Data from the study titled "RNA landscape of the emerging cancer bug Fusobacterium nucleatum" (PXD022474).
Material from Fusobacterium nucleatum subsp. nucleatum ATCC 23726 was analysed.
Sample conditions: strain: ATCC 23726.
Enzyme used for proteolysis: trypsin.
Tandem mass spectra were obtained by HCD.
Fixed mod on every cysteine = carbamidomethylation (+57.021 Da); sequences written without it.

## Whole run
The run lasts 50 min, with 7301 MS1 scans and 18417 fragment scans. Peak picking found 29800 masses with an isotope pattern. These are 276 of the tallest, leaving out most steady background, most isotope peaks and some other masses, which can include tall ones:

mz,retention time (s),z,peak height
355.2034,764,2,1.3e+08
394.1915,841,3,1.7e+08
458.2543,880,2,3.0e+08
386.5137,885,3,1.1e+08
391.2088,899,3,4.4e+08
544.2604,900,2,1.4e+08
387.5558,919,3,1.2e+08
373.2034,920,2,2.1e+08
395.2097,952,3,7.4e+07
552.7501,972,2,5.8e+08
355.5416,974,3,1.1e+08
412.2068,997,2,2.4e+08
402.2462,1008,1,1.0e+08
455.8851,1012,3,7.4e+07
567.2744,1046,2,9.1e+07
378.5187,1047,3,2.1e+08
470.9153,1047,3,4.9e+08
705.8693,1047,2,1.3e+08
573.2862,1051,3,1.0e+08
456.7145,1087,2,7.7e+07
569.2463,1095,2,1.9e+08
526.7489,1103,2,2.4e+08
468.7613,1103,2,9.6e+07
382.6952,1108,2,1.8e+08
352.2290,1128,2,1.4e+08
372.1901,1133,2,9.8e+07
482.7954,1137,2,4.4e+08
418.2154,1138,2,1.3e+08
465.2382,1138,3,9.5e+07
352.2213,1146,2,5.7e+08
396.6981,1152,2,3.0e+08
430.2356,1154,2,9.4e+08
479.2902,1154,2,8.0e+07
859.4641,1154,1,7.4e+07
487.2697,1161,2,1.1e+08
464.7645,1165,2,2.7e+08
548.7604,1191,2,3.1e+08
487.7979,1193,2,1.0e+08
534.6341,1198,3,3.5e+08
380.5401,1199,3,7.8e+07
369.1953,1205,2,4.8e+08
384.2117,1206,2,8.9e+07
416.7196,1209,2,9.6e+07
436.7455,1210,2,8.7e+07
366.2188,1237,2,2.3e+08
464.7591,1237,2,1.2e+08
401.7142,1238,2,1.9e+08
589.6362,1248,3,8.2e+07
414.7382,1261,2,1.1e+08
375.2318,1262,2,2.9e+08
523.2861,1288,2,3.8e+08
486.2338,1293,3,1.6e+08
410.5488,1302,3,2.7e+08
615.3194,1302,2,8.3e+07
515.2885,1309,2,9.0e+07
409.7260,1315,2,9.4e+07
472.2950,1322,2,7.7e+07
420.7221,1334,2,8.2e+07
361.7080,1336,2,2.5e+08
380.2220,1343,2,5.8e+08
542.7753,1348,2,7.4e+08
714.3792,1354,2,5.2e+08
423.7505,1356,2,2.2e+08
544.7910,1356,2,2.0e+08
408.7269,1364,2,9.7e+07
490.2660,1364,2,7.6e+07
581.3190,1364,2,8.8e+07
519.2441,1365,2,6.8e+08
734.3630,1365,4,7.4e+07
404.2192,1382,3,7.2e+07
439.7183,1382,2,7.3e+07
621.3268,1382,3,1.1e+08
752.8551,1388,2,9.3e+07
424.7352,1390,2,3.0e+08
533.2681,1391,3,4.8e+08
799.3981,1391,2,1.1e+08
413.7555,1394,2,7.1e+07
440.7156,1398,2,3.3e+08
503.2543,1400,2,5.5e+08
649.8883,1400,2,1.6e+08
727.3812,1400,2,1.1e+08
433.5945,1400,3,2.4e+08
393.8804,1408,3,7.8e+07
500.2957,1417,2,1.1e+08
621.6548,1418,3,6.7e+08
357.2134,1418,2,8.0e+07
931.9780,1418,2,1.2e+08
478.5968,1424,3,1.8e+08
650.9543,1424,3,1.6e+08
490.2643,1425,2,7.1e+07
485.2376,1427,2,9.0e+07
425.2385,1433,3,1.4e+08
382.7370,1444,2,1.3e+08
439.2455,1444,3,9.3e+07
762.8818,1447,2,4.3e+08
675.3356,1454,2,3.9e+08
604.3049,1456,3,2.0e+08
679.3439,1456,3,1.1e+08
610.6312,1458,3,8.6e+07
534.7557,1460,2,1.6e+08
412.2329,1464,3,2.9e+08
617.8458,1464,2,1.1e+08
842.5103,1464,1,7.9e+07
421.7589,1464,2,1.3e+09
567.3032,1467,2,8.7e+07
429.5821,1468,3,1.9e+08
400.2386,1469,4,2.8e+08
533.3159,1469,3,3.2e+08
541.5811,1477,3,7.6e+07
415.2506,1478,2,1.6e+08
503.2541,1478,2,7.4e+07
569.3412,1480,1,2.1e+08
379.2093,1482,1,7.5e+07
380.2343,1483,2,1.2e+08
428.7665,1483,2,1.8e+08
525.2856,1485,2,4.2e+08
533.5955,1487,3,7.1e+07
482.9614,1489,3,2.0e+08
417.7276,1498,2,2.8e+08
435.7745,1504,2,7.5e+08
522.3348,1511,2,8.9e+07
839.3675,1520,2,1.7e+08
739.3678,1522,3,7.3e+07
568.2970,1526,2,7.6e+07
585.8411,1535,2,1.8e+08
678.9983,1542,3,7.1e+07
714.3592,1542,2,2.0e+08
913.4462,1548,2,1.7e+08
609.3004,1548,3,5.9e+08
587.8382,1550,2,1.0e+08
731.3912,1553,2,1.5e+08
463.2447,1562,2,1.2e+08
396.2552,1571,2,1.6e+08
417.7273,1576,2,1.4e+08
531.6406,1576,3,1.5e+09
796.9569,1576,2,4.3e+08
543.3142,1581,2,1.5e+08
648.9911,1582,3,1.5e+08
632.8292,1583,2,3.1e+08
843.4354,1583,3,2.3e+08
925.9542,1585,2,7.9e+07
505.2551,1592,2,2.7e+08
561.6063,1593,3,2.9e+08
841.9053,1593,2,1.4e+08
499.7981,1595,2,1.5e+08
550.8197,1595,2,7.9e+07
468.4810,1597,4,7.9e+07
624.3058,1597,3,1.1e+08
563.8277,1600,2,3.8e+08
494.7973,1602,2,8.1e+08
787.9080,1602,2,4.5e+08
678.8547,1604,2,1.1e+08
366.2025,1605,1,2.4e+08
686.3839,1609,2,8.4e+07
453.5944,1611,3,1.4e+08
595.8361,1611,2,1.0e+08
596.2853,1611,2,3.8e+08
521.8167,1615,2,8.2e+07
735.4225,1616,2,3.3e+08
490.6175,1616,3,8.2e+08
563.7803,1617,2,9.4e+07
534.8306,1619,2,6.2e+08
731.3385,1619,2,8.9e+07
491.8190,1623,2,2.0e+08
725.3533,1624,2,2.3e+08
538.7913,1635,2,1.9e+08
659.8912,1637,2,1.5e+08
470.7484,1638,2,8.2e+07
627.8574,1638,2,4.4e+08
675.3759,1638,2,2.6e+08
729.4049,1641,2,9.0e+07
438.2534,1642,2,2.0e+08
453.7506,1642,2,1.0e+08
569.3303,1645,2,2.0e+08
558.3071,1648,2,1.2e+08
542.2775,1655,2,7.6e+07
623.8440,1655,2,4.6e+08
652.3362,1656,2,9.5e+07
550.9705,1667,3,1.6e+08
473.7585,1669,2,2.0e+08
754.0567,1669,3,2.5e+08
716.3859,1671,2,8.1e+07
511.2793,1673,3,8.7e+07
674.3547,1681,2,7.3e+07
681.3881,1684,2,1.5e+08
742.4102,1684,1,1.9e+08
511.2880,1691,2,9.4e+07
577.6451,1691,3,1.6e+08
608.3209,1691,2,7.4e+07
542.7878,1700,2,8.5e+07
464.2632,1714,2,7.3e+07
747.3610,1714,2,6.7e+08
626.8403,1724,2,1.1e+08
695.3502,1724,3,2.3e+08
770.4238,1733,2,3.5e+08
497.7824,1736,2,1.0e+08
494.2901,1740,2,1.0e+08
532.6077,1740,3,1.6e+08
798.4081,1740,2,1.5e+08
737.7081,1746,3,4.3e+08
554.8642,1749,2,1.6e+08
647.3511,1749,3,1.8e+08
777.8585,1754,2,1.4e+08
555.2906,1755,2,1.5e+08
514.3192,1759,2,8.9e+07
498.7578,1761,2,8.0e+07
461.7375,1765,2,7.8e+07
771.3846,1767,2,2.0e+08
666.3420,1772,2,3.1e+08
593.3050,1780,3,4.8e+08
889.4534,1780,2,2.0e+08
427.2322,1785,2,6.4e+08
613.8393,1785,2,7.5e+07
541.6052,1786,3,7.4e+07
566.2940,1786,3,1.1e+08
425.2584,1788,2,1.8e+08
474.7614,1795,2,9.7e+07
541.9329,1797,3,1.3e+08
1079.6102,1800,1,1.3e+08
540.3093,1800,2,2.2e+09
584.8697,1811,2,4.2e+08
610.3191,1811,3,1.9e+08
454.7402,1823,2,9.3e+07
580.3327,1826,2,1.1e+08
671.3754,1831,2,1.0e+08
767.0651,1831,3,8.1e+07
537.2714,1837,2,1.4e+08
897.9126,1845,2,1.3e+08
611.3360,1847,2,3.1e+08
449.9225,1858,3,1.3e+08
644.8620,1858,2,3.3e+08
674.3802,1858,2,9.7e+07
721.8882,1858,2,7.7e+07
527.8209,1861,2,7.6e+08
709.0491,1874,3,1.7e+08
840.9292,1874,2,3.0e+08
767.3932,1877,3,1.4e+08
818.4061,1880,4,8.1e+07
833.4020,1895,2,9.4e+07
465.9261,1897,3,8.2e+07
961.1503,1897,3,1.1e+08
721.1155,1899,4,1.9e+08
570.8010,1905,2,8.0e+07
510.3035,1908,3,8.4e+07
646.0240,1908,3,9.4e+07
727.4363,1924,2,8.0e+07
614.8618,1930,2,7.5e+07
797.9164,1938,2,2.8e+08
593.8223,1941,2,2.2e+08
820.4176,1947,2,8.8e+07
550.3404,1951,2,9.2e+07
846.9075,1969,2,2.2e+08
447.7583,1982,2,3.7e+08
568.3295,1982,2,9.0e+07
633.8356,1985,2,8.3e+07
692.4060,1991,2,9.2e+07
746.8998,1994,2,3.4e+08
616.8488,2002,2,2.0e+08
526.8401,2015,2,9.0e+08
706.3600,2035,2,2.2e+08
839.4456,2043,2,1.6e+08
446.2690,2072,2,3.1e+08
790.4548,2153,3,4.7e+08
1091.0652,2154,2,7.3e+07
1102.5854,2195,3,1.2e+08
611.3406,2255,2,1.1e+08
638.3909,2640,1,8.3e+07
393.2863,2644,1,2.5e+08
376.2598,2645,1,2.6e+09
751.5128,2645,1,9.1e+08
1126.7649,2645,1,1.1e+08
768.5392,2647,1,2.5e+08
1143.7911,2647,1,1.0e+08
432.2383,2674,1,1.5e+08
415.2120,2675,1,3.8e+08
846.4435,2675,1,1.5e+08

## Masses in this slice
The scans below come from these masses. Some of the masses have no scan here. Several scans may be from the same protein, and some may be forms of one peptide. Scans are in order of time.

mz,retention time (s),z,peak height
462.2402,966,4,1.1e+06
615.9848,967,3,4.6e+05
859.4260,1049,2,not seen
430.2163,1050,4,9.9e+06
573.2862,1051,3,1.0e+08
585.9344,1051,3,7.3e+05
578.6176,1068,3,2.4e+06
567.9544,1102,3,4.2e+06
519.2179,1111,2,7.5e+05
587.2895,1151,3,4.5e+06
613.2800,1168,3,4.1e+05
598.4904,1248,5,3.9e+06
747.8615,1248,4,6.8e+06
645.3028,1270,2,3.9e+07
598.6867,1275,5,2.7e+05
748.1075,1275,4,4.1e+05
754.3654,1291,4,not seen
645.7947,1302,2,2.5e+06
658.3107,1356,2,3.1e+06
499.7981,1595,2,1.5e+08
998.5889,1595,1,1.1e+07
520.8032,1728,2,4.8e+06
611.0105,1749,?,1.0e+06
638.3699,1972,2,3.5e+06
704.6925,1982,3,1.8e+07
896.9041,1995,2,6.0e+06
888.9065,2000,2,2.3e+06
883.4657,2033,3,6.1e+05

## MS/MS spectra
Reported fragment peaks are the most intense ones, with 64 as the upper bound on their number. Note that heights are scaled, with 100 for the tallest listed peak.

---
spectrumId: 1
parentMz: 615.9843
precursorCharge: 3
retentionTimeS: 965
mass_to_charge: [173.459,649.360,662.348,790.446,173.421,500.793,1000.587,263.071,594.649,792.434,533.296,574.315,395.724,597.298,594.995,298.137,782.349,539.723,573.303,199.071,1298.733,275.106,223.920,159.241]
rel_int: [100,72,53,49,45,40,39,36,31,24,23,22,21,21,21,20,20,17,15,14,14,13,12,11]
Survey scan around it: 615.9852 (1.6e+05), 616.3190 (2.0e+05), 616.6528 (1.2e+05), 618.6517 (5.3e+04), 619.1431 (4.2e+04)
Candidates, best first: {"M(ox)DSAKPAEPLKETERK": "90%"}
From: Cell division protein FtsZ (ftsZ, D5RBA6)
Fragment annotation:
m/z 199.071: b2-CH4SO
m/z 263.071: b2
m/z 298.137: PAE internal
m/z 395.724: y6 2+
m/z 500.793: y8 2+
m/z 533.296: y4
m/z 594.649: parent-CH4SO 3+
m/z 649.360: y11 2+
m/z 662.348: y5
m/z 790.446: y6
m/z 792.434: y14 2+
m/z 1000.587: y8

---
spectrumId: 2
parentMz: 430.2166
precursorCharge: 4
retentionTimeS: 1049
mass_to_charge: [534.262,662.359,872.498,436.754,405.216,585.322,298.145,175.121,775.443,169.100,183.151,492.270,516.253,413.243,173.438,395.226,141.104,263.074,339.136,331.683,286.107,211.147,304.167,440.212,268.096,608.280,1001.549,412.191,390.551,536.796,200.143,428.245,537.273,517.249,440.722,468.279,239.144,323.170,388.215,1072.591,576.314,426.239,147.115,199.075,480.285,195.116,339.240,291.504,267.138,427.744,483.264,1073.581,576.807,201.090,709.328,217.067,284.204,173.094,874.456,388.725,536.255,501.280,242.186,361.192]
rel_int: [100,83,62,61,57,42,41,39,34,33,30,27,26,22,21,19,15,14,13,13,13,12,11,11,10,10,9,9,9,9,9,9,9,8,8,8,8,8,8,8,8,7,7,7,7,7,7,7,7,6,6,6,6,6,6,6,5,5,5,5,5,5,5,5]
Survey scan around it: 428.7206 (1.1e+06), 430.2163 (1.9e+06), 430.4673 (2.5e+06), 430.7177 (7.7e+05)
Against scan 1, the neutral mass is about 128.09 Da lighter. Recurring here: scan 1's b2. Shifted by that mass, divided by the ion's charge: scan 1's y5 to 534.262 (y4 here), y6 to 662.359 (y5 here), y6 2+ to 331.683 (y5 2+ here), y8 to 872.498 (y7 here), y8 2+ to 436.754 (y7 2+ here).
Candidates, best first: {"M(ox)DSAKPAEPLKETER": "99%"}
From: Cell division protein FtsZ (ftsZ, D5RBA6)
Fragment annotation:
m/z 141.104: PA-CO internal
m/z 169.100: PA internal
m/z 173.094: AE-CO internal
m/z 175.121: y1
m/z 183.151: PL-CO internal
m/z 199.075: b2-CH4SO
m/z 200.143: AK internal
m/z 201.090: AE internal
m/z 211.147: PL internal
m/z 263.074: b2
m/z 286.107: b3-CH4SO
m/z 291.504: y7 3+
m/z 298.145: PAE internal
m/z 304.167: y2
m/z 323.170: y5-NH3 2+
m/z 331.683: y5 2+
m/z 390.551: y10 3+
m/z 405.216: y3
m/z 426.239: KPAE internal
m/z 427.744: y7-H2O 2+
m/z 436.754: y7 2+
m/z 492.270: y8-H2O 2+
m/z 501.280: y8 2+
m/z 516.253: y4-H2O
m/z 534.262: y4
m/z 536.796: y9 2+
m/z 576.314: y10-H2O 2+
m/z 576.807: y10-NH3 2+
m/z 585.322: y10 2+
m/z 662.359: y5
m/z 775.443: y6
m/z 872.498: y7
m/z 1001.549: y8
m/z 1072.591: y9

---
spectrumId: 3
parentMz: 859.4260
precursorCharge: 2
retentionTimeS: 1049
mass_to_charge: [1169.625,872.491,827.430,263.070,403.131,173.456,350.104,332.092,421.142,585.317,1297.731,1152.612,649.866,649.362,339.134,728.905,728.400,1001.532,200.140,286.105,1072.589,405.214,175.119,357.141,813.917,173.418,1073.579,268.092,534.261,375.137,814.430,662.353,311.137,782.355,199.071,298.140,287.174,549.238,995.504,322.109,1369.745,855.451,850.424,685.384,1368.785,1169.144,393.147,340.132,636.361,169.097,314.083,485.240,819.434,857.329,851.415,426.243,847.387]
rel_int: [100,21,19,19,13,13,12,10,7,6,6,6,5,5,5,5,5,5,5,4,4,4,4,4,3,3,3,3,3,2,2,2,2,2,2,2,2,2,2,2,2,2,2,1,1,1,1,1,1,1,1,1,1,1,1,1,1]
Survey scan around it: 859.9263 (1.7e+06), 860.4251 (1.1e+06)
The same neutral mass as scan 2, in a different charge state and at about the same time. Recurring here: scan 2's b2, y1, y3, y4, y5, y7, y8 and y10 2+.
Candidates, best first: {"M(ox)DSAKPAEPLKETER": "99%"}
From: Cell division protein FtsZ (ftsZ, D5RBA6)
Fragment annotation:
m/z 169.097: PA internal
m/z 175.119: y1
m/z 199.071: b2-CH4SO
m/z 200.140: AK internal
m/z 263.070: b2
m/z 286.105: b3-CH4SO
m/z 287.174: SAK internal
m/z 298.140: PAE internal
m/z 322.109: a3
m/z 332.092: b3-H2O
m/z 350.104: b3
m/z 357.141: b4-CH4SO
m/z 393.147: a4
m/z 403.131: b4-H2O
m/z 405.214: y3
m/z 421.142: b4
m/z 485.240: b5-CH4SO
m/z 534.261: y4
m/z 549.238: b5
m/z 585.317: y10 2+
m/z 649.362: y11 2+
m/z 649.866: y11 2+ iso1
m/z 662.353: y5
m/z 728.400: y13 2+
m/z 728.905: y13 2+ iso1
m/z 827.430: parent-CH4SO 2+
m/z 850.424: parent-H2O 2+
m/z 872.491: y7
m/z 1001.532: y8
m/z 1152.612: y10-NH3
m/z 1169.625: y10
m/z 1297.731: y11

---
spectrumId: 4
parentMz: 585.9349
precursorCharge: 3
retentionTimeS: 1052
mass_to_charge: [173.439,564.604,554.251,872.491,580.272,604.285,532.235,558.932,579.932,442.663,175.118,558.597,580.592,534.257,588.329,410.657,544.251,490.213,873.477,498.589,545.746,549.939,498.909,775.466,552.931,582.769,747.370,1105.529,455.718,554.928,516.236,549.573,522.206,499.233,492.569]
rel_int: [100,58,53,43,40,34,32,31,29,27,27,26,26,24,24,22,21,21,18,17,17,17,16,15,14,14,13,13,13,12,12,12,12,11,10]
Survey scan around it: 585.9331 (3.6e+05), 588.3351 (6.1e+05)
Candidates, best first: {"M(ox)DSAKPAEPLKETER and a calcium ion in place of two protons (+37.947 Da), position not fixed by the fragments": "40%"}
From: Cell division protein FtsZ (ftsZ, D5RBA6), if the peptide is right
Fragment annotation:
m/z 175.118: y1
m/z 442.663: b8 2+
m/z 516.236: y4-H2O
m/z 534.257: y4
m/z 564.604: parent-CH4SO 3+
m/z 579.932: parent-H2O 3+
m/z 580.272: parent-NH3 3+
m/z 604.285: y10 2+
m/z 747.370: y13 2+
m/z 872.491: y7

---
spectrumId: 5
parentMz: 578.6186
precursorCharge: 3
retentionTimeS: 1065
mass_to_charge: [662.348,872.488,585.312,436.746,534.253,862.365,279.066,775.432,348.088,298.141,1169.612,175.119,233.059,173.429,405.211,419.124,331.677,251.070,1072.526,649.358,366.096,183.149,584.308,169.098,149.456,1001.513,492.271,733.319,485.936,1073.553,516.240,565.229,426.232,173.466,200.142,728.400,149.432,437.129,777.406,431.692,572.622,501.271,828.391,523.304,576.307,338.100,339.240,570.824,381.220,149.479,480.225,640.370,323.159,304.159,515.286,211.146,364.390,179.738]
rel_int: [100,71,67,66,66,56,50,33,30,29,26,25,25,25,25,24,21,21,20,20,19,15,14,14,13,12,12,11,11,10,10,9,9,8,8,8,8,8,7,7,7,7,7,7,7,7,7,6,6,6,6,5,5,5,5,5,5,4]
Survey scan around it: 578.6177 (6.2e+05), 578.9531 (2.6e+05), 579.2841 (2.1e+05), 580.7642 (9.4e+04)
Relative to scan 3, the neutral mass is about 16.00 Da heavier. Shared peaks include scan 3's y4, y5, y7, y8, y10, y10 2+, y11 2+ and y13 2+. Shifted by that mass: scan 3's b2 to 279.066, b3 to 366.096, b4 to 437.129, b5 to 565.229.
Candidates, best first: {"M(diox)DSAKPAEPLKETER": "90%"}
From: Cell division protein FtsZ (ftsZ, D5RBA6)
Fragment annotation:
m/z 169.098: PA internal
m/z 175.119: y1
m/z 183.149: PL-CO internal
m/z 211.146: PL internal
m/z 251.070: a2
m/z 279.066: b2
m/z 298.141: PAE internal
m/z 304.159: y2
m/z 323.159: y5-NH3 2+
m/z 331.677: y5 2+
m/z 338.100: a3
m/z 339.240: PLK internal
m/z 348.088: b3-H2O
m/z 366.096: b3
m/z 405.211: y3
m/z 419.124: b4-H2O
m/z 431.692: b8 2+
m/z 436.746: y7 2+
m/z 437.129: b4
m/z 485.936: y13 3+
m/z 501.271: y8 2+
m/z 516.240: y4-H2O
m/z 534.253: y4
m/z 565.229: b5
m/z 572.622: parent-H2O 3+
m/z 576.307: y10-H2O 2+
m/z 585.312: y10 2+
m/z 649.358: y11 2+
m/z 662.348: y5
m/z 728.400: y13 2+
m/z 733.319: b7
m/z 775.432: y6
m/z 777.406: y14-NH3 2+
m/z 862.365: b8
m/z 872.488: y7
m/z 1001.513: y8
m/z 1169.612: y10

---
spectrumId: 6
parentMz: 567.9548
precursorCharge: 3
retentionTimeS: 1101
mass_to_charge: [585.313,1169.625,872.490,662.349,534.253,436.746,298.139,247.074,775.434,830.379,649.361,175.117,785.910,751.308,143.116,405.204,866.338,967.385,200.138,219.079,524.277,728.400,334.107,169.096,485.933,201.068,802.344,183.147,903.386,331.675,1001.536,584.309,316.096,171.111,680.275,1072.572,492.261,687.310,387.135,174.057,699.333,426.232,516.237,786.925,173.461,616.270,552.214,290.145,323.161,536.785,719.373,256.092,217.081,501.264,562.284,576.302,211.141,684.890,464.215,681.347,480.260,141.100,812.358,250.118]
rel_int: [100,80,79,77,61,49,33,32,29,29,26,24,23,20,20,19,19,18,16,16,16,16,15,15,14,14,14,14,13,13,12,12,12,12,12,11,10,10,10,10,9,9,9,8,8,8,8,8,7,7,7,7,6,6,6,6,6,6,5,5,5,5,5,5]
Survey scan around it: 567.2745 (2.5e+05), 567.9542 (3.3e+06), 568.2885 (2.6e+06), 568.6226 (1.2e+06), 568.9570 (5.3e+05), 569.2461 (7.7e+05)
Against scan 2, the neutral mass is about 15.99 Da lighter. Recurring here: scan 2's y5 2+, y6, y7, y7 2+, y8, y9, y9 2+ and y10 2+. Shifted by that mass: that scan's b2 to 247.074.
Candidates, best first: {"MDSAKPAEPLKETER": "99%"}
From: Cell division protein FtsZ (ftsZ, D5RBA6)
Fragment annotation:
m/z 175.117: y1
m/z 219.079: a2
m/z 247.074: b2
m/z 298.139: PAE internal
m/z 316.096: b3-H2O
m/z 323.161: y5-NH3 2+
m/z 331.675: y5 2+
m/z 334.107: b3
m/z 387.135: b4-H2O
m/z 405.204: y3
m/z 436.746: y7 2+
m/z 464.215: b9 2+
m/z 485.933: y13 3+
m/z 492.261: y8-H2O 2+
m/z 501.264: y8 2+
m/z 516.237: y4-H2O
m/z 524.277: y14 3+
m/z 534.253: y4
m/z 536.785: y9 2+
m/z 562.284: parent-NH3 3+
m/z 576.302: b11-NH3 2+
m/z 585.313: y10 2+
m/z 649.361: y11 2+
m/z 662.349: y5
m/z 684.890: y12 2+
m/z 728.400: y13 2+
m/z 775.434: y6
m/z 785.910: y14 2+
m/z 812.358: b8-H2O
m/z 830.379: b8
m/z 872.490: y7
m/z 1001.536: y8
m/z 1072.572: y9
m/z 1169.625: y10

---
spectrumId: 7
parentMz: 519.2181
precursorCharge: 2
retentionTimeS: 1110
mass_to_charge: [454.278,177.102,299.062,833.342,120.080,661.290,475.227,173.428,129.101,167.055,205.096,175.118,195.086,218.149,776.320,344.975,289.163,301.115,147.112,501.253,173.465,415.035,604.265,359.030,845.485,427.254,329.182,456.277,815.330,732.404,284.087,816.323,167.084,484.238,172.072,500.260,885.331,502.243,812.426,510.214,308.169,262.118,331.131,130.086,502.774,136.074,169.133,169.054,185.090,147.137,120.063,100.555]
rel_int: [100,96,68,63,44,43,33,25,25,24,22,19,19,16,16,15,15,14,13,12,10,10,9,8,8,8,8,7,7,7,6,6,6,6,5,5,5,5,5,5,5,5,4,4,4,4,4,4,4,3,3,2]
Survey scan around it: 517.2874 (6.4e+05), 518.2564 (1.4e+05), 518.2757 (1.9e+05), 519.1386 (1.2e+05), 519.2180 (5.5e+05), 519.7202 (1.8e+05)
Candidates, best first: {"GFGDGEGENR": "99%"}
From: Cell division protein FtsZ (ftsZ, D5RBA6)
Fragment annotation:
m/z 120.080: immonium F
m/z 175.118: y1
m/z 177.102: a2
m/z 205.096: b2
m/z 262.118: b3
m/z 289.163: y2
m/z 301.115: GEN internal
m/z 475.227: y4
m/z 510.214: parent-H2O 2+
m/z 604.265: y5
m/z 661.290: y6
m/z 776.320: y7
m/z 815.330: y8-H2O
m/z 816.323: y8-NH3
m/z 833.342: y8

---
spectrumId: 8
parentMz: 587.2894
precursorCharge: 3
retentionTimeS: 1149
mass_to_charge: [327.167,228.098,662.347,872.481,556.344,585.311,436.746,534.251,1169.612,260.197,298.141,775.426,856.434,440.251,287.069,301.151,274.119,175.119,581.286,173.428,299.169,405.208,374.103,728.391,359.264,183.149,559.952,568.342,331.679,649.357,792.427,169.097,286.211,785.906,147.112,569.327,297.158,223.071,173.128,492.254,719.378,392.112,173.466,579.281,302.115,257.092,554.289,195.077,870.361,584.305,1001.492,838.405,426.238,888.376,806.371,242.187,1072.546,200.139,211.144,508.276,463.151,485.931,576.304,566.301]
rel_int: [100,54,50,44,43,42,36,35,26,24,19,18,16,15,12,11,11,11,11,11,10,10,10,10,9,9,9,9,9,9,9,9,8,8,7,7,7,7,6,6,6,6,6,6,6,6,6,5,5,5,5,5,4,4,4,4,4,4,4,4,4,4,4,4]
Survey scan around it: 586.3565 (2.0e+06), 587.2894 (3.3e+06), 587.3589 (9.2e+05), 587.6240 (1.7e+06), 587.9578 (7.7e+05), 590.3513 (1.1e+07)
Against scan 3, this peptide measures about 42.01 Da heavier. The peaks in common include that scan's y3, y4, y5, y7, y10, y10 2+, y11 2+ and y13 2+. Shifted by that mass: that scan's b3 to 392.112, b4 to 463.151.
Candidates, best first: {"(ac)-M(ox)DSAKPAEPLKETER": "90%"}
From: Cell division protein FtsZ (ftsZ, D5RBA6)
Fragment annotation:
m/z 169.097: PA internal
m/z 175.119: y1
m/z 183.149: PL-CO internal
m/z 200.139: AK internal
m/z 211.144: PL internal
m/z 242.187: LK internal
m/z 287.069: b2-H2O
m/z 298.141: PAE internal
m/z 331.679: y5 2+
m/z 374.103: b3-H2O
m/z 392.112: b3
m/z 405.208: y3
m/z 436.746: y7 2+
m/z 463.151: b4
m/z 485.931: y13 3+
m/z 492.254: y8-H2O 2+
m/z 508.276: PAEPL internal
m/z 534.251: y4
m/z 569.327: PLKET internal
m/z 576.304: y10-H2O 2+
m/z 581.286: parent-H2O 3+
m/z 585.311: y10 2+
m/z 649.357: y11 2+
m/z 662.347: y5
m/z 719.378: y13-H2O 2+
m/z 728.391: y13 2+
m/z 775.426: y6
m/z 785.906: y14 2+
m/z 870.361: b8-H2O
m/z 872.481: y7
m/z 888.376: b8
m/z 1169.612: y10

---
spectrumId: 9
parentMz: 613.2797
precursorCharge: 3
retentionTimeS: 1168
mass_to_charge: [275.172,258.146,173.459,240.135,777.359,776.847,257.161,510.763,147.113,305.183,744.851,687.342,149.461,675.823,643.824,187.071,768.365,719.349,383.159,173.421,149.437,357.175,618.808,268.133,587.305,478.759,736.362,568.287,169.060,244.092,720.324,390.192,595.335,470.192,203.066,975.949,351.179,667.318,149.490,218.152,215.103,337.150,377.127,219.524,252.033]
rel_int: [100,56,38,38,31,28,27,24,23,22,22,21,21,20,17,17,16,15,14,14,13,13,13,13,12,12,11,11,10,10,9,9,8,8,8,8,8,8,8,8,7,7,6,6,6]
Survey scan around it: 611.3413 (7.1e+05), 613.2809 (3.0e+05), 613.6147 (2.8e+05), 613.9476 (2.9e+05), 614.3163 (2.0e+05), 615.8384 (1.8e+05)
Candidates, best first: {"EGVDSNTDSPIRM(ox)DSAK": "95%"}
From: Cell division protein FtsZ (ftsZ, D5RBA6)
Fragment annotation:
m/z 147.113: y1
m/z 169.060: b2-H2O
m/z 187.071: b2
m/z 218.152: y2
m/z 258.146: a3
m/z 268.133: b3-H2O
m/z 305.183: y3
m/z 383.159: b4-H2O
m/z 470.192: b5-H2O
m/z 510.763: y9 2+
m/z 618.808: y11 2+
m/z 643.824: y12-CH4SO 2+
m/z 667.318: y12-NH3 2+
m/z 675.823: y12 2+
m/z 687.342: y13-CH4SO 2+
m/z 719.349: y13 2+
m/z 744.851: y14-CH4SO 2+
m/z 776.847: y14 2+

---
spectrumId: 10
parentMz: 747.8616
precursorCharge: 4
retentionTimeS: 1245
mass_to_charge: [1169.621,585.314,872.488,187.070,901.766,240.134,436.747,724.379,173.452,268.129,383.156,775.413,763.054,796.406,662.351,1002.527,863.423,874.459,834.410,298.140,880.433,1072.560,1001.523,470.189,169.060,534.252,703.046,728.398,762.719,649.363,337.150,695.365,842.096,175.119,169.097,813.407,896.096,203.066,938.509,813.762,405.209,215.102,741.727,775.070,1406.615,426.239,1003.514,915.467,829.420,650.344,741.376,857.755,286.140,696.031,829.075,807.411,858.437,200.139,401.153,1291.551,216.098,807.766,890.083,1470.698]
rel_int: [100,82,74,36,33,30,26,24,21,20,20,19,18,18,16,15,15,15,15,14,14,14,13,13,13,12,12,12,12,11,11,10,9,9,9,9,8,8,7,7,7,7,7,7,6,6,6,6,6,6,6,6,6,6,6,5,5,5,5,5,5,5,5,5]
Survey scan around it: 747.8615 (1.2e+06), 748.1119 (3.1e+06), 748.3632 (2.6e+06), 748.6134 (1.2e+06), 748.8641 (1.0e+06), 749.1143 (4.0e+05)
Against scan 3, the neutral mass is about 1270.58 Da heavier. The peaks in common include scan 3's y4, y5, y7, y8, y10, y10 2+, y11 2+ and y13 2+.
Candidates, best first: {"EGVDSNTDSPIRM(ox)DSAKPAEPLKETER": "99%"}
From: Cell division protein FtsZ (ftsZ, D5RBA6)
Fragment annotation:
m/z 169.060: b2-H2O
m/z 169.097: PA internal
m/z 175.119: y1
m/z 187.070: b2
m/z 200.139: AK internal
m/z 203.066: DS internal
m/z 215.102: VD internal
m/z 216.098: NT internal
m/z 268.129: b3-H2O
m/z 286.140: b3
m/z 298.140: PAE internal
m/z 383.156: b4-H2O
m/z 405.209: y3
m/z 426.239: KPAE internal
m/z 436.747: y7 2+
m/z 470.189: b5-H2O
m/z 534.252: y4
m/z 585.314: y10 2+
m/z 649.363: y11 2+
m/z 662.351: y5
m/z 695.365: y18 3+
m/z 724.379: y19 3+
m/z 728.398: y13 2+
m/z 762.719: y20 3+
m/z 763.054: y20 3+ iso1
m/z 796.406: y21 3+
m/z 834.410: y22 3+
m/z 863.423: y23 3+
m/z 872.488: y7
m/z 901.766: y24 3+
m/z 1001.523: y8
m/z 1002.527: y8 iso1
m/z 1072.560: y9
m/z 1169.621: y10

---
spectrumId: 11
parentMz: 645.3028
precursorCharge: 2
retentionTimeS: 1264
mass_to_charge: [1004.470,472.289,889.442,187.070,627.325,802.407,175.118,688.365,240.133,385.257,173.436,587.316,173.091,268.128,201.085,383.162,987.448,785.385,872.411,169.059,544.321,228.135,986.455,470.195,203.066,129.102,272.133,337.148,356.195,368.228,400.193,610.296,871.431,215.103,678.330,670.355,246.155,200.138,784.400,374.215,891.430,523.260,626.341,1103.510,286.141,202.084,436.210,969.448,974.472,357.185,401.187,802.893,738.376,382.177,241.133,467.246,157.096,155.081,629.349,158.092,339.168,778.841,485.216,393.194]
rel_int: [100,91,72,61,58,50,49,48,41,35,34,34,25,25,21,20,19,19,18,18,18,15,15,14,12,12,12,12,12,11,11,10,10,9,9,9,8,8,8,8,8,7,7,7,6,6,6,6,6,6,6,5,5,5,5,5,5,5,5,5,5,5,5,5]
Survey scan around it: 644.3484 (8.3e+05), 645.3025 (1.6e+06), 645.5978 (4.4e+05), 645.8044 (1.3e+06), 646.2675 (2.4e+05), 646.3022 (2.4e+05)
Relative to scan 10, the neutral mass is about 1698.83 Da lighter. Shared peaks include scan 10's b2, b3 and y1.
Candidates, best first: {"EGVDSNTDSPIR": "99%"}
From: Cell division protein FtsZ (ftsZ, D5RBA6)
Fragment annotation:
m/z 129.102: GV-CO internal
m/z 157.096: GV internal
m/z 158.092: y1-NH3
m/z 169.059: b2-H2O
m/z 175.118: y1
m/z 187.070: b2
m/z 202.084: SN internal
m/z 203.066: DS internal
m/z 215.103: VD internal
m/z 268.128: b3-H2O
m/z 286.141: b3
m/z 368.228: y3-NH3
m/z 383.162: b4-H2O
m/z 385.257: y3
m/z 393.194: y7-NH3 2+
m/z 470.195: b5-H2O
m/z 472.289: y4
m/z 587.316: y5
m/z 670.355: y6-H2O
m/z 688.365: y6
m/z 784.400: y7-H2O
m/z 785.385: y7-NH3
m/z 802.407: y7
m/z 871.431: y8-H2O
m/z 872.411: y8-NH3
m/z 889.442: y8
m/z 986.455: y9-H2O
m/z 987.448: y9-NH3
m/z 1004.470: y9

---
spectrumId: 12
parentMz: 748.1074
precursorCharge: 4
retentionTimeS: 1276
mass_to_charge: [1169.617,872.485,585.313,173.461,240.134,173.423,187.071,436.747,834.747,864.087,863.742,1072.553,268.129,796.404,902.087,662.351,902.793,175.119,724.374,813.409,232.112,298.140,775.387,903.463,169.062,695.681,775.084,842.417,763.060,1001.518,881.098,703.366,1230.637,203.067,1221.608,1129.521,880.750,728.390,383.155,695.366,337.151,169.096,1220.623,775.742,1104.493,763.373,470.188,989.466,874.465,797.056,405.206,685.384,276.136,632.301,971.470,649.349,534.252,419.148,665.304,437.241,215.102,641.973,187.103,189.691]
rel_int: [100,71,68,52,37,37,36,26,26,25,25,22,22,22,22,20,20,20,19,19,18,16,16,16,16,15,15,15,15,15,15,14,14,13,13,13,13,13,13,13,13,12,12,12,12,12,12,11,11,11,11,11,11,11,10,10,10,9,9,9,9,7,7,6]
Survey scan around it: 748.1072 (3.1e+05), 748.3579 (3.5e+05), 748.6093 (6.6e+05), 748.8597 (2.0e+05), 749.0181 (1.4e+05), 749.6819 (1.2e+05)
Relative to scan 10, this peptide measures about 0.98 Da heavier. Shared peaks include scan 10's y9, y10, y10 2+, y11 2+, y13 2+, y18 3+, y19 3+ and y21 3+. Shifted by that mass, divided by the ion's charge: that scan's y22 3+ to 834.747, y23 3+ to 863.742, y24 3+ to 902.087.
Candidates, best first: {"EGVDSN(deam)TDSPIRM(ox)DSAKPAEPLKETER": "75%", "EGVDSNTDSPIR(cit)M(ox)DSAKPAEPLKETER": "5%"}
From: Cell division protein FtsZ (ftsZ, D5RBA6), if the peptide is right
Fragment annotation (best match):
m/z 169.062: b2-H2O
m/z 169.096: PA internal
m/z 175.119: y1
m/z 187.071: b2
m/z 203.067: DS internal
m/z 215.102: VD internal
m/z 268.129: b3-H2O
m/z 298.140: PAE internal
m/z 383.155: b4-H2O
m/z 405.206: y3
m/z 436.747: y7 2+
m/z 470.188: b5-H2O
m/z 534.252: y4
m/z 585.313: y10 2+
m/z 649.349: y11 2+
m/z 662.351: y5
m/z 695.366: y18 3+
m/z 724.374: y19 3+
m/z 728.390: y13 2+
m/z 796.404: y21 3+
m/z 834.747: y22 3+
m/z 863.742: y23 3+
m/z 872.485: y7
m/z 902.087: y24 3+
m/z 1001.518: y8
m/z 1072.553: y9
m/z 1169.617: y10

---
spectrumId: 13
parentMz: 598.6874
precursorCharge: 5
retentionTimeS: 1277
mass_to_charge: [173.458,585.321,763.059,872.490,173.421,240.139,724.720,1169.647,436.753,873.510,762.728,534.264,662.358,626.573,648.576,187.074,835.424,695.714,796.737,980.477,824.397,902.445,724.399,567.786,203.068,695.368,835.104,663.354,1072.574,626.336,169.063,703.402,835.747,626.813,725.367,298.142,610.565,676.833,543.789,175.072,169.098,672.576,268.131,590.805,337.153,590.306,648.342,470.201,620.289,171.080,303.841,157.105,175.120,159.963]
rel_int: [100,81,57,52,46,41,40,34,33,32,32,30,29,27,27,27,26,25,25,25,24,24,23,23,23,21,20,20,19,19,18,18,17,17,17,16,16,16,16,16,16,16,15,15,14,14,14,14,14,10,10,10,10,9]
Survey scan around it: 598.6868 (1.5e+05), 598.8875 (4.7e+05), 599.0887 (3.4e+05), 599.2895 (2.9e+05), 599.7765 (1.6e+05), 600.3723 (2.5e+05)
Candidates, best first: {"EGVDSN(deam)TDSPIRM(ox)DSAKPAEPLKETER": "40%"}
From: Cell division protein FtsZ (ftsZ, D5RBA6), if the peptide is right
Fragment annotation:
m/z 169.063: b2-H2O
m/z 175.120: y1
m/z 187.074: b2
m/z 268.131: b3-H2O
m/z 298.142: PAE internal
m/z 436.753: y7 2+
m/z 470.201: b5-H2O
m/z 534.264: y4
m/z 585.321: y10 2+
m/z 662.358: y5
m/z 695.368: y18 3+
m/z 724.399: y19 3+
m/z 762.728: y20 3+
m/z 763.059: y20 3+ iso1
m/z 872.490: y7
m/z 1072.574: y9
m/z 1169.647: y10

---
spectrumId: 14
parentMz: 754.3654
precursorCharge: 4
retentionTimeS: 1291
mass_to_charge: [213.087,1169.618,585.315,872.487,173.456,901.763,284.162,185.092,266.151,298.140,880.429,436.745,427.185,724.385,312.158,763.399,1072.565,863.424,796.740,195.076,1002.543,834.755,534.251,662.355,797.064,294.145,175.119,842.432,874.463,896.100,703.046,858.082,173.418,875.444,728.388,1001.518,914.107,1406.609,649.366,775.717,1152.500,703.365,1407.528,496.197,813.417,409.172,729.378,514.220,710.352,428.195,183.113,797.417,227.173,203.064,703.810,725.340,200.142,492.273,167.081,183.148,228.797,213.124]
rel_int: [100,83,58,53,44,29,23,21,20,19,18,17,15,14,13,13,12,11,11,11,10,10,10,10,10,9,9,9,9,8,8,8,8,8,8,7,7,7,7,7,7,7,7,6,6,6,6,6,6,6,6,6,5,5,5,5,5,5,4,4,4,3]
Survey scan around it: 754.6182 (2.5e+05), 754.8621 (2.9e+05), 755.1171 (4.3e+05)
Compared with scan 10, this peptide measures about 26.02 Da heavier. Recurring here: that scan's y9, y10, y10 2+, y11 2+, y13 2+, y19 3+, y23 3+ and y24 3+. Moved by the same mass: that scan's b2 to 213.087, b3 to 312.158.
Candidates, best first: {"(+26)-EGVDSNTDSPIRM(ox)DSAKPAEPLKETER": "85%"}
From: Cell division protein FtsZ (ftsZ, D5RBA6)
Fragment annotation:
m/z 175.119: y1
m/z 185.092: a2
m/z 195.076: b2-H2O
m/z 213.087: b2
m/z 284.162: a3
m/z 294.145: b3-H2O
m/z 298.140: PAE internal
m/z 312.158: b3
m/z 409.172: b4-H2O
m/z 427.185: b4
m/z 436.745: y7 2+
m/z 496.197: b5-H2O
m/z 514.220: b5
m/z 534.251: y4
m/z 585.315: y10 2+
m/z 649.366: y11 2+
m/z 662.355: y5
m/z 724.385: y19 3+
m/z 728.388: y13 2+
m/z 863.424: y23 3+
m/z 872.487: y7
m/z 901.763: y24 3+
m/z 1001.518: y8
m/z 1072.565: y9
m/z 1169.618: y10

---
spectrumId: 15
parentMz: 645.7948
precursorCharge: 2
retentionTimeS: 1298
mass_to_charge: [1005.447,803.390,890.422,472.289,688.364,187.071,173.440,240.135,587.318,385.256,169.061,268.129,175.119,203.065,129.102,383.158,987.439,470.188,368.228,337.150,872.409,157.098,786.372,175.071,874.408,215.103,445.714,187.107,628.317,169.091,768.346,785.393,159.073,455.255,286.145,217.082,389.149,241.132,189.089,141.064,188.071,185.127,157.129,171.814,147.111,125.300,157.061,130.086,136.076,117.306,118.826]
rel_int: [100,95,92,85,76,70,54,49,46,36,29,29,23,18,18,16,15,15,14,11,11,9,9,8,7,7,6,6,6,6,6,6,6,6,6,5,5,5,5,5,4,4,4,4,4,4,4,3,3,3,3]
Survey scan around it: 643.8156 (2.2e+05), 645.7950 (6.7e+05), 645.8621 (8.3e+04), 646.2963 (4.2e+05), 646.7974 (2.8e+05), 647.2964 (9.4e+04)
Relative to scan 11, the neutral mass is about 0.98 Da heavier. The peaks in common include that scan's b2, y1, y3, y4, y5 and y6. Moved by the same mass: that scan's y7 to 803.390, y8 to 890.422, y9 to 1005.447.
Candidates, best first: {"EGVDSN(deam)TDSPIR": "99%"}
From: Cell division protein FtsZ (ftsZ, D5RBA6)
Fragment annotation:
m/z 129.102: GV-CO internal
m/z 157.098: GV internal
m/z 169.061: b2-H2O
m/z 175.071: DS-CO internal
m/z 175.119: y1
m/z 187.071: b2
m/z 187.107: VD-CO internal
m/z 189.089: N(deam)T-CO internal
m/z 203.065: DS internal
m/z 215.103: VD internal
m/z 217.082: N(deam)T internal
m/z 268.129: b3-H2O
m/z 368.228: y3-NH3
m/z 383.158: b4-H2O
m/z 385.256: y3
m/z 445.714: y8 2+
m/z 470.188: b5-H2O
m/z 472.289: y4
m/z 587.318: y5
m/z 688.364: y6
m/z 786.372: y7-NH3
m/z 803.390: y7
m/z 872.409: y8-H2O
m/z 890.422: y8
m/z 987.439: y9-H2O
m/z 1005.447: y9

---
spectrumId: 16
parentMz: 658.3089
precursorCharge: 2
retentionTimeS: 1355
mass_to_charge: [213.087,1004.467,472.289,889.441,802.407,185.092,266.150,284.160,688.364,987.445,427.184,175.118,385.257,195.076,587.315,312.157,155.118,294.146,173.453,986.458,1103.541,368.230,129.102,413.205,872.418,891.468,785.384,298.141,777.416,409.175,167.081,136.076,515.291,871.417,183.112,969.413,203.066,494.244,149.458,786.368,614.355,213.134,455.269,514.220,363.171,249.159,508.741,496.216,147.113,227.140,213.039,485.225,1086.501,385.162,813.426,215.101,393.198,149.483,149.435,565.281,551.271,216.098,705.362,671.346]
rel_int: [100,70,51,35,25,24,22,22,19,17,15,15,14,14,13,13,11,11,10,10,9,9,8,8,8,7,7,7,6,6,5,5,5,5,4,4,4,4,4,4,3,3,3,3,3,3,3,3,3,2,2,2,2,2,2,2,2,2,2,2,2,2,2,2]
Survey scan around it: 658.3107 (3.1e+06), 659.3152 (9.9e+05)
Relative to scan 11, this peptide measures about 26.01 Da heavier. Shared peaks include that scan's y1, y3, y4, y5, y6, y7, y8 and y9. Shifted by that mass: that scan's b2 to 213.087, b3 to 312.157.
Candidates, best first: {"(+26)-EGVDSNTDSPIR": "85%"}
From: Cell division protein FtsZ (ftsZ, D5RBA6)
Fragment annotation:
m/z 175.118: y1
m/z 185.092: a2
m/z 195.076: b2-H2O
m/z 203.066: DS internal
m/z 213.087: b2
m/z 215.101: VD internal
m/z 216.098: NT internal
m/z 284.160: a3
m/z 294.146: b3-H2O
m/z 312.157: b3
m/z 368.230: y3-NH3
m/z 385.257: y3
m/z 393.198: y7-NH3 2+
m/z 409.175: b4-H2O
m/z 413.205: DSPI internal
m/z 427.184: b4
m/z 472.289: y4
m/z 514.220: b5
m/z 587.315: y5
m/z 688.364: y6
m/z 785.384: y7-NH3
m/z 802.407: y7
m/z 872.418: y8-NH3
m/z 889.441: y8
m/z 986.458: y9-H2O
m/z 987.445: y9-NH3
m/z 1004.467: y9
m/z 1086.501: y10-NH3
m/z 1103.541: y10

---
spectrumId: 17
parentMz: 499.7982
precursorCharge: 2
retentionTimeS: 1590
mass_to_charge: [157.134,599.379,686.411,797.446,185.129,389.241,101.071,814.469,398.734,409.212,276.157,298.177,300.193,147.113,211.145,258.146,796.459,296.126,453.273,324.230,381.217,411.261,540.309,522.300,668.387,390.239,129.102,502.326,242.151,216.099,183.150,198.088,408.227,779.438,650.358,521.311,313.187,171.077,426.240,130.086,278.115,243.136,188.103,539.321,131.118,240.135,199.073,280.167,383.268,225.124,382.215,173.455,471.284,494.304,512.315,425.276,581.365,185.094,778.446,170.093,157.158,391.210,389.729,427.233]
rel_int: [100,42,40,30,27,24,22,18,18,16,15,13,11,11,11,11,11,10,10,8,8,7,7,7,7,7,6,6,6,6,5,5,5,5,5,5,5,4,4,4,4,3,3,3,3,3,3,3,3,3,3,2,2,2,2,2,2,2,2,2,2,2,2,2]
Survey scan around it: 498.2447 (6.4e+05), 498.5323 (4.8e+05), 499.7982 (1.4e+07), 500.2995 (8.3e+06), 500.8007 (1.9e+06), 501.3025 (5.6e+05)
Candidates, best first: {"ALQSPLLEK": "99%"}
From: Cell division protein FtsZ (ftsZ, D5RBA6)
Fragment annotation:
m/z 101.071: immonium Q
m/z 129.102: y1-H2O
m/z 130.086: y1-NH3
m/z 147.113: y1
m/z 157.134: a2
m/z 183.150: PL-CO internal
m/z 185.094: SP internal
m/z 185.129: b2
m/z 188.103: QS-CO internal
m/z 198.088: QS-H2O internal
m/z 211.145: PL internal
m/z 216.099: QS internal
m/z 225.124: LE-H2O internal
m/z 242.151: LQ internal
m/z 243.136: LE internal
m/z 258.146: y2-H2O
m/z 276.157: y2
m/z 280.167: SPL-H2O internal
m/z 298.177: SPL internal
m/z 300.193: y5 2+
m/z 313.187: b3
m/z 324.230: PLL internal
m/z 389.241: y3
m/z 398.734: y7-H2O 2+
m/z 411.261: SPLL internal
m/z 453.273: PLLE internal
m/z 502.326: y4
m/z 581.365: y5-H2O
m/z 599.379: y5
m/z 686.411: y6
m/z 796.459: y7-H2O
m/z 797.446: y7-NH3
m/z 814.469: y7

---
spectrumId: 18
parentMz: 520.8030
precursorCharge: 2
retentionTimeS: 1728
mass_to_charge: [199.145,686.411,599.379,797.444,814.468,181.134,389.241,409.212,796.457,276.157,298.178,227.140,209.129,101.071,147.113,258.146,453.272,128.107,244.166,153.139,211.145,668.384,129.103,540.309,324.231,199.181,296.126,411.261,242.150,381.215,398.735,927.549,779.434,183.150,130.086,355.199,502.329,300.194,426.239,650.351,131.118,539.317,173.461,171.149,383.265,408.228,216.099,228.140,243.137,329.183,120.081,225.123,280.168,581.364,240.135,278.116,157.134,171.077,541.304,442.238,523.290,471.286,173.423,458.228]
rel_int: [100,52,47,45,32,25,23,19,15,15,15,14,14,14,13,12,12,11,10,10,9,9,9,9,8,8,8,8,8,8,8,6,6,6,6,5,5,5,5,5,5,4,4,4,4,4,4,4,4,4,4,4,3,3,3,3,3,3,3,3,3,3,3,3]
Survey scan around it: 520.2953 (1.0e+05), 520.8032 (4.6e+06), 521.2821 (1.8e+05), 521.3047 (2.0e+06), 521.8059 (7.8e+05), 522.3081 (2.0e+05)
Relative to scan 17, the neutral mass is about 42.01 Da heavier. Recurring here: scan 17's y1, y2, y3, y4, y5, y5 2+, y6 and y7. Shifted by that mass: that scan's b2 to 227.140, b3 to 355.199.
Candidates, best first: {"(ac)-ALQSPLLEK": "90%"}
From: Cell division protein FtsZ (ftsZ, D5RBA6)
Fragment annotation:
m/z 101.071: immonium Q
m/z 129.103: y1-H2O
m/z 130.086: y1-NH3
m/z 147.113: y1
m/z 183.150: PL-CO internal
m/z 199.145: a2
m/z 209.129: b2-H2O
m/z 211.145: PL internal
m/z 216.099: QS internal
m/z 225.123: LE-H2O internal
m/z 227.140: b2
m/z 242.150: LQ internal
m/z 243.137: LE internal
m/z 258.146: y2-H2O
m/z 276.157: y2
m/z 280.168: SPL-H2O internal
m/z 298.178: SPL internal
m/z 300.194: y5 2+
m/z 324.231: PLL internal
m/z 329.183: LQS internal
m/z 355.199: b3
m/z 389.241: y3
m/z 398.735: y7-H2O 2+
m/z 411.261: SPLL internal
m/z 426.239: LQSP internal
m/z 453.272: PLLE internal
m/z 502.329: y4
m/z 581.364: y5-H2O
m/z 599.379: y5
m/z 686.411: y6
m/z 796.457: y7-H2O
m/z 797.444: y7-NH3
m/z 814.468: y7
m/z 927.549: y8

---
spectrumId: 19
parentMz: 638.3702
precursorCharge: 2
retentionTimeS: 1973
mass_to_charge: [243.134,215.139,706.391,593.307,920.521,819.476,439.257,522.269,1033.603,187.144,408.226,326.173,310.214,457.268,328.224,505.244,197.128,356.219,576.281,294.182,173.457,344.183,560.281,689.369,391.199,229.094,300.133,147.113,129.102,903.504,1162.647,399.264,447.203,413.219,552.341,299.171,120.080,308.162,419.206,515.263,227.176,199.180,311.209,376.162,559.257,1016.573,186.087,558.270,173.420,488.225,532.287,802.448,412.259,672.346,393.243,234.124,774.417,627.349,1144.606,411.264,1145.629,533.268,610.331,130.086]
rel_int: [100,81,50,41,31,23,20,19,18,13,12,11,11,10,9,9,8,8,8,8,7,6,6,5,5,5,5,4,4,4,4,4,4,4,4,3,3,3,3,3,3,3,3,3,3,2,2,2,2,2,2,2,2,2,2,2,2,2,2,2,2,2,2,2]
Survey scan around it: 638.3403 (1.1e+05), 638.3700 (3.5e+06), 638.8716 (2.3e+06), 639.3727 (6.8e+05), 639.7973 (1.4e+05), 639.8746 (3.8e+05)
Candidates, best first: {"IEITIIANNFK": "99%"}
From: Cell division protein FtsZ (ftsZ, D5RBA6)
Fragment annotation:
m/z 120.080: immonium F
m/z 129.102: y1-H2O
m/z 130.086: y1-NH3
m/z 147.113: y1
m/z 186.087: AN internal
m/z 199.180: II-CO internal
m/z 215.139: a2
m/z 227.176: II internal
m/z 229.094: NN internal
m/z 243.134: b2
m/z 294.182: y2
m/z 299.171: IAN internal
m/z 300.133: ANN internal
m/z 326.173: EIT-H2O internal
m/z 328.224: a3
m/z 344.183: EIT internal
m/z 356.219: b3
m/z 376.162: NNF internal
m/z 391.199: y3-NH3
m/z 399.264: TIIA internal
m/z 408.226: y3
m/z 412.259: IIAN internal
m/z 413.219: IANN internal
m/z 439.257: b4-H2O
m/z 447.203: ANNF internal
m/z 457.268: b4
m/z 505.244: y4-NH3
m/z 522.269: y4
m/z 552.341: b5-H2O
m/z 576.281: y5-NH3
m/z 593.307: y5
m/z 689.369: y6-NH3
m/z 706.391: y6
m/z 802.448: y7-NH3
m/z 819.476: y7
m/z 903.504: y8-NH3
m/z 920.521: y8
m/z 1016.573: y9-NH3
m/z 1033.603: y9
m/z 1145.629: y10-NH3
m/z 1162.647: y10

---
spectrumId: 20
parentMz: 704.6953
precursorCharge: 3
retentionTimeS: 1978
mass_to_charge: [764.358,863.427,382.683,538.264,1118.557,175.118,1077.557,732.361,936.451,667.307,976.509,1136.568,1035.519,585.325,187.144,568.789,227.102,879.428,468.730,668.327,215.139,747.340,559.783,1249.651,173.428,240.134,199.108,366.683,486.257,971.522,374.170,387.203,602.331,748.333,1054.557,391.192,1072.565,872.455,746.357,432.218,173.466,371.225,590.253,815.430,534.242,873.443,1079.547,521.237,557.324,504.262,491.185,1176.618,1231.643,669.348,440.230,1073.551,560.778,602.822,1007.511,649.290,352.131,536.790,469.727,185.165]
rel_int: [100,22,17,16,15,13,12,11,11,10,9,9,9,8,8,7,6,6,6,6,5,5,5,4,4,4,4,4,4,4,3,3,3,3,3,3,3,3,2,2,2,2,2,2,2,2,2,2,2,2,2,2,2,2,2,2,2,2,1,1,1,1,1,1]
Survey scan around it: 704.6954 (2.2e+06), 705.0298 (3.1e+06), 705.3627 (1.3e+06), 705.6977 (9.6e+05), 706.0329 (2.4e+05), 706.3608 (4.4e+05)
Candidates, best first: {"KIEDVM(ox)FGVTIVPEFTDR": "99%"}
From: Cell division protein FtsZ (ftsZ, D5RBA6)
Fragment annotation:
m/z 175.118: y1
m/z 187.144: TI-CO internal
m/z 199.108: PE-CO internal
m/z 215.139: TI internal
m/z 227.102: PE internal
m/z 352.131: M(ox)FG internal
m/z 366.683: b6 2+
m/z 374.170: y3-NH3
m/z 382.683: y6 2+
m/z 391.192: y3
m/z 432.218: y7 2+
m/z 468.730: b8 2+
m/z 486.257: b4
m/z 491.185: EDVM(ox) internal
m/z 521.237: y4-NH3
m/z 538.264: y4
m/z 559.783: b10-H2O 2+
m/z 568.789: b10 2+
m/z 585.325: b5
m/z 649.290: y5-H2O
m/z 667.307: y5
m/z 732.361: b6
m/z 764.358: y6
m/z 815.430: b7-CH4SO
m/z 863.427: y7
m/z 872.455: b8-CH4SO
m/z 879.428: b7
m/z 936.451: b8
m/z 971.522: b9-CH4SO
m/z 976.509: y8
m/z 1035.519: b9
m/z 1072.565: b10-CH4SO
m/z 1077.557: y9
m/z 1118.557: b10-H2O
m/z 1136.568: b10
m/z 1176.618: y10
m/z 1231.643: b11-H2O
m/z 1249.651: b11

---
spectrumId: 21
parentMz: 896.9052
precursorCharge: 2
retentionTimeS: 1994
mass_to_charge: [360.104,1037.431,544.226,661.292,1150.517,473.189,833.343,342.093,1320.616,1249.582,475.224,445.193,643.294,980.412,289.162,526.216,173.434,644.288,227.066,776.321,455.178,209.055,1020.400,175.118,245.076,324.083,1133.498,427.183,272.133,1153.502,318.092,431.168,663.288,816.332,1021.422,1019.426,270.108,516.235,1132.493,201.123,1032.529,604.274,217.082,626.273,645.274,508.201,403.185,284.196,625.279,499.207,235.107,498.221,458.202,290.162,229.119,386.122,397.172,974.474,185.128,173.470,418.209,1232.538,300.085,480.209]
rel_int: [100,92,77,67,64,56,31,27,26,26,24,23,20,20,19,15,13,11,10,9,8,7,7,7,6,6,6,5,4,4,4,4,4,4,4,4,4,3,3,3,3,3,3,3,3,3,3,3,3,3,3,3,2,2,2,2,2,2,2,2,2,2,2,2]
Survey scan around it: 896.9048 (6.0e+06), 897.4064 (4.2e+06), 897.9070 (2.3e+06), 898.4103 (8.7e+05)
Compared with scan 7, this peptide measures about 755.37 Da heavier. Recurring here: that scan's y1, y2, y4, y5, y6, y7 and y8.
Candidates, best first: {"(ac)-DSDIAVLGFGDGEGENR": "80%"}
From: Cell division protein FtsZ (ftsZ, D5RBA6), if the peptide is right
Fragment annotation:
m/z 175.118: y1
m/z 185.128: IA internal
m/z 201.123: DI-CO internal
m/z 217.082: a2
m/z 227.066: b2-H2O
m/z 229.119: DI internal
m/z 245.076: b2
m/z 272.133: y2-NH3
m/z 284.196: IAV internal
m/z 289.162: y2
m/z 342.093: b3-H2O
m/z 360.104: b3
m/z 418.209: y3
m/z 445.193: a4
m/z 455.178: b4-H2O
m/z 458.202: y4-NH3
m/z 473.189: b4
m/z 475.224: y4
m/z 526.216: b5-H2O
m/z 544.226: b5
m/z 604.274: y5
m/z 625.279: b6-H2O
m/z 643.294: b6
m/z 661.292: y6
m/z 776.321: y7
m/z 833.343: y8
m/z 980.412: y9
m/z 1019.426: y10-H2O
m/z 1020.400: y10-NH3
m/z 1037.431: y10
m/z 1133.498: y11-NH3
m/z 1150.517: y11
m/z 1232.538: y12-NH3
m/z 1249.582: y12
m/z 1320.616: y13

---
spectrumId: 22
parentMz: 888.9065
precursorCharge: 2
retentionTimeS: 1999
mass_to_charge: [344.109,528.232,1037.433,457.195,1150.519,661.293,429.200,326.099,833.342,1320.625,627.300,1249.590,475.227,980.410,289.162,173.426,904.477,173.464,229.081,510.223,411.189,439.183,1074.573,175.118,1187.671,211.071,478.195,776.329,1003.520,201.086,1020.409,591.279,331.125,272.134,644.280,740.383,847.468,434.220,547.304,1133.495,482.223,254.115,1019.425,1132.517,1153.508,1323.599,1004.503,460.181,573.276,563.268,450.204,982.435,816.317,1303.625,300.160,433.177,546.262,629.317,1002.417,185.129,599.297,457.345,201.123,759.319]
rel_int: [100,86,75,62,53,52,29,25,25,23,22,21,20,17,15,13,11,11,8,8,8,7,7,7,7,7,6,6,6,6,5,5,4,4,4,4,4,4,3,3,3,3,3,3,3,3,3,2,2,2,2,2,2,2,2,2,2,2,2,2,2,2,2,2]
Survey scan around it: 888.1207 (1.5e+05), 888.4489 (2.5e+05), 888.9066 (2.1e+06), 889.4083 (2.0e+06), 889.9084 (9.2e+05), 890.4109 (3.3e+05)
Compared with scan 7, this peptide measures about 739.38 Da heavier. Shared peaks include that scan's y1, y2, y4, y6 and y8.
Candidates, best first: {"(+26)-DSDIAVLGFGDGEGENR": "85%"}
From: Cell division protein FtsZ (ftsZ, D5RBA6)
Fragment annotation:
m/z 175.118: y1
m/z 185.129: IA internal
m/z 201.086: a2
m/z 211.071: b2-H2O
m/z 229.081: b2
m/z 272.134: y2-NH3
m/z 289.162: y2
m/z 326.099: b3-H2O
m/z 344.109: b3
m/z 429.200: a4
m/z 439.183: b4-H2O
m/z 457.195: b4
m/z 475.227: y4
m/z 510.223: b5-H2O
m/z 528.232: b5
m/z 627.300: b6
m/z 661.293: y6
m/z 740.383: b7
m/z 816.317: y8-NH3
m/z 833.342: y8
m/z 980.410: y9
m/z 1019.425: y10-H2O
m/z 1020.409: y10-NH3
m/z 1037.433: y10
m/z 1132.517: y11-H2O
m/z 1133.495: y11-NH3
m/z 1150.519: y11
m/z 1249.590: y12
m/z 1320.625: y13

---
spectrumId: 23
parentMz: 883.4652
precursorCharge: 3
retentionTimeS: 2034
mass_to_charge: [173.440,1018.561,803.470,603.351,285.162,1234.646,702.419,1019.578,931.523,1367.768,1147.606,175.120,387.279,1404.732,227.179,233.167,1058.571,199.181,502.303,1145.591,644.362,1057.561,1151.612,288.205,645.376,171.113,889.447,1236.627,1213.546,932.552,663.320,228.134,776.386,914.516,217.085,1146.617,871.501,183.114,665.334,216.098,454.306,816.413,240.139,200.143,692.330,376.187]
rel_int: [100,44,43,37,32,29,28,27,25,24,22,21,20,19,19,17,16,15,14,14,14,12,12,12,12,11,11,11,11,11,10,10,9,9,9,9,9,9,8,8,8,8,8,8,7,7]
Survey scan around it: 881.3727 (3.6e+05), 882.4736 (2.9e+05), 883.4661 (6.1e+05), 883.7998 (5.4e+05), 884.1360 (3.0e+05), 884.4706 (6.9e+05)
Candidates, best first: {"ILINLM(ox)TSQDVGLSESQTVTDVIR": "99%"}
From: Cell division protein FtsZ (ftsZ, D5RBA6)
Fragment annotation:
m/z 171.113: GL internal
m/z 175.120: y1
m/z 199.181: a2
m/z 216.098: SQ internal
m/z 217.085: SE internal
m/z 227.179: b2
m/z 228.134: IN internal
m/z 288.205: y2
m/z 387.279: y3
m/z 454.306: b4
m/z 502.303: y4
m/z 603.351: y5
m/z 702.419: y6
m/z 803.470: y7
m/z 931.523: y8
m/z 1018.561: y9
m/z 1145.591: b10
m/z 1147.606: y10
m/z 1234.646: y11

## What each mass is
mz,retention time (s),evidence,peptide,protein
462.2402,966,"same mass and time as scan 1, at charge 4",M(ox)DSAKPAEPLKETERK,ftsZ
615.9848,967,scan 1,M(ox)DSAKPAEPLKETERK,ftsZ
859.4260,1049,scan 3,M(ox)DSAKPAEPLKETER,ftsZ
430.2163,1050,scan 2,M(ox)DSAKPAEPLKETER,ftsZ
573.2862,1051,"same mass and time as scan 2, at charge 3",M(ox)DSAKPAEPLKETER,ftsZ
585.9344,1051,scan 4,M(ox)DSAKPAEPLKETER with a calcium ion in place of two protons (+37.947 Da); the site is not settled (only a guess),"ftsZ, if the peptide is right"
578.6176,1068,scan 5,M(diox)DSAKPAEPLKETER,ftsZ
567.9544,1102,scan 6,MDSAKPAEPLKETER,ftsZ
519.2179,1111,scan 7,GFGDGEGENR,ftsZ
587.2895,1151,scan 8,(ac)-M(ox)DSAKPAEPLKETER,ftsZ
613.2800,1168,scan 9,EGVDSNTDSPIRM(ox)DSAK,ftsZ
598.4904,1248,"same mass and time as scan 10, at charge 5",EGVDSNTDSPIRM(ox)DSAKPAEPLKETER,ftsZ
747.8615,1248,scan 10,EGVDSNTDSPIRM(ox)DSAKPAEPLKETER,ftsZ
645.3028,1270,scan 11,EGVDSNTDSPIR,ftsZ
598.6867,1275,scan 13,EGVDSN(deam)TDSPIRM(ox)DSAKPAEPLKETER (only a guess),"ftsZ, if the peptide is right"
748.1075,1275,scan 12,EGVDSN(deam)TDSPIRM(ox)DSAKPAEPLKETER (uncertain),"ftsZ, if the peptide is right"
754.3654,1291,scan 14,(+26)-EGVDSNTDSPIRM(ox)DSAKPAEPLKETER,ftsZ
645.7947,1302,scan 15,EGVDSN(deam)TDSPIR,ftsZ
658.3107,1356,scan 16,(+26)-EGVDSNTDSPIR,ftsZ
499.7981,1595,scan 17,ALQSPLLEK,ftsZ
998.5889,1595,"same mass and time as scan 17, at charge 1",ALQSPLLEK,ftsZ
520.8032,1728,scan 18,(ac)-ALQSPLLEK,ftsZ
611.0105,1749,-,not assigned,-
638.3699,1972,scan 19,IEITIIANNFK,ftsZ
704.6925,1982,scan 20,KIEDVM(ox)FGVTIVPEFTDR,ftsZ
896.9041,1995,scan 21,(ac)-DSDIAVLGFGDGEGENR (uncertain),"ftsZ, if the peptide is right"
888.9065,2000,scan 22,(+26)-DSDIAVLGFGDGEGENR,ftsZ
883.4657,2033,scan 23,ILINLM(ox)TSQDVGLSESQTVTDVIR,ftsZ

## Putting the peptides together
- Scans 1, 2, 3, 5, 6, 7, 8, 9, 10, 11, 14, 15, 16, 17, 18, 19, 20, 22 and 23: 11 peptides of Cell division protein FtsZ (ftsZ, D5RBA6). These scans cover residues 217-233, 241-249, 257-280 and 286-342 of its 360 residues. Scans 4, 12, 13 and 21 may belong here too.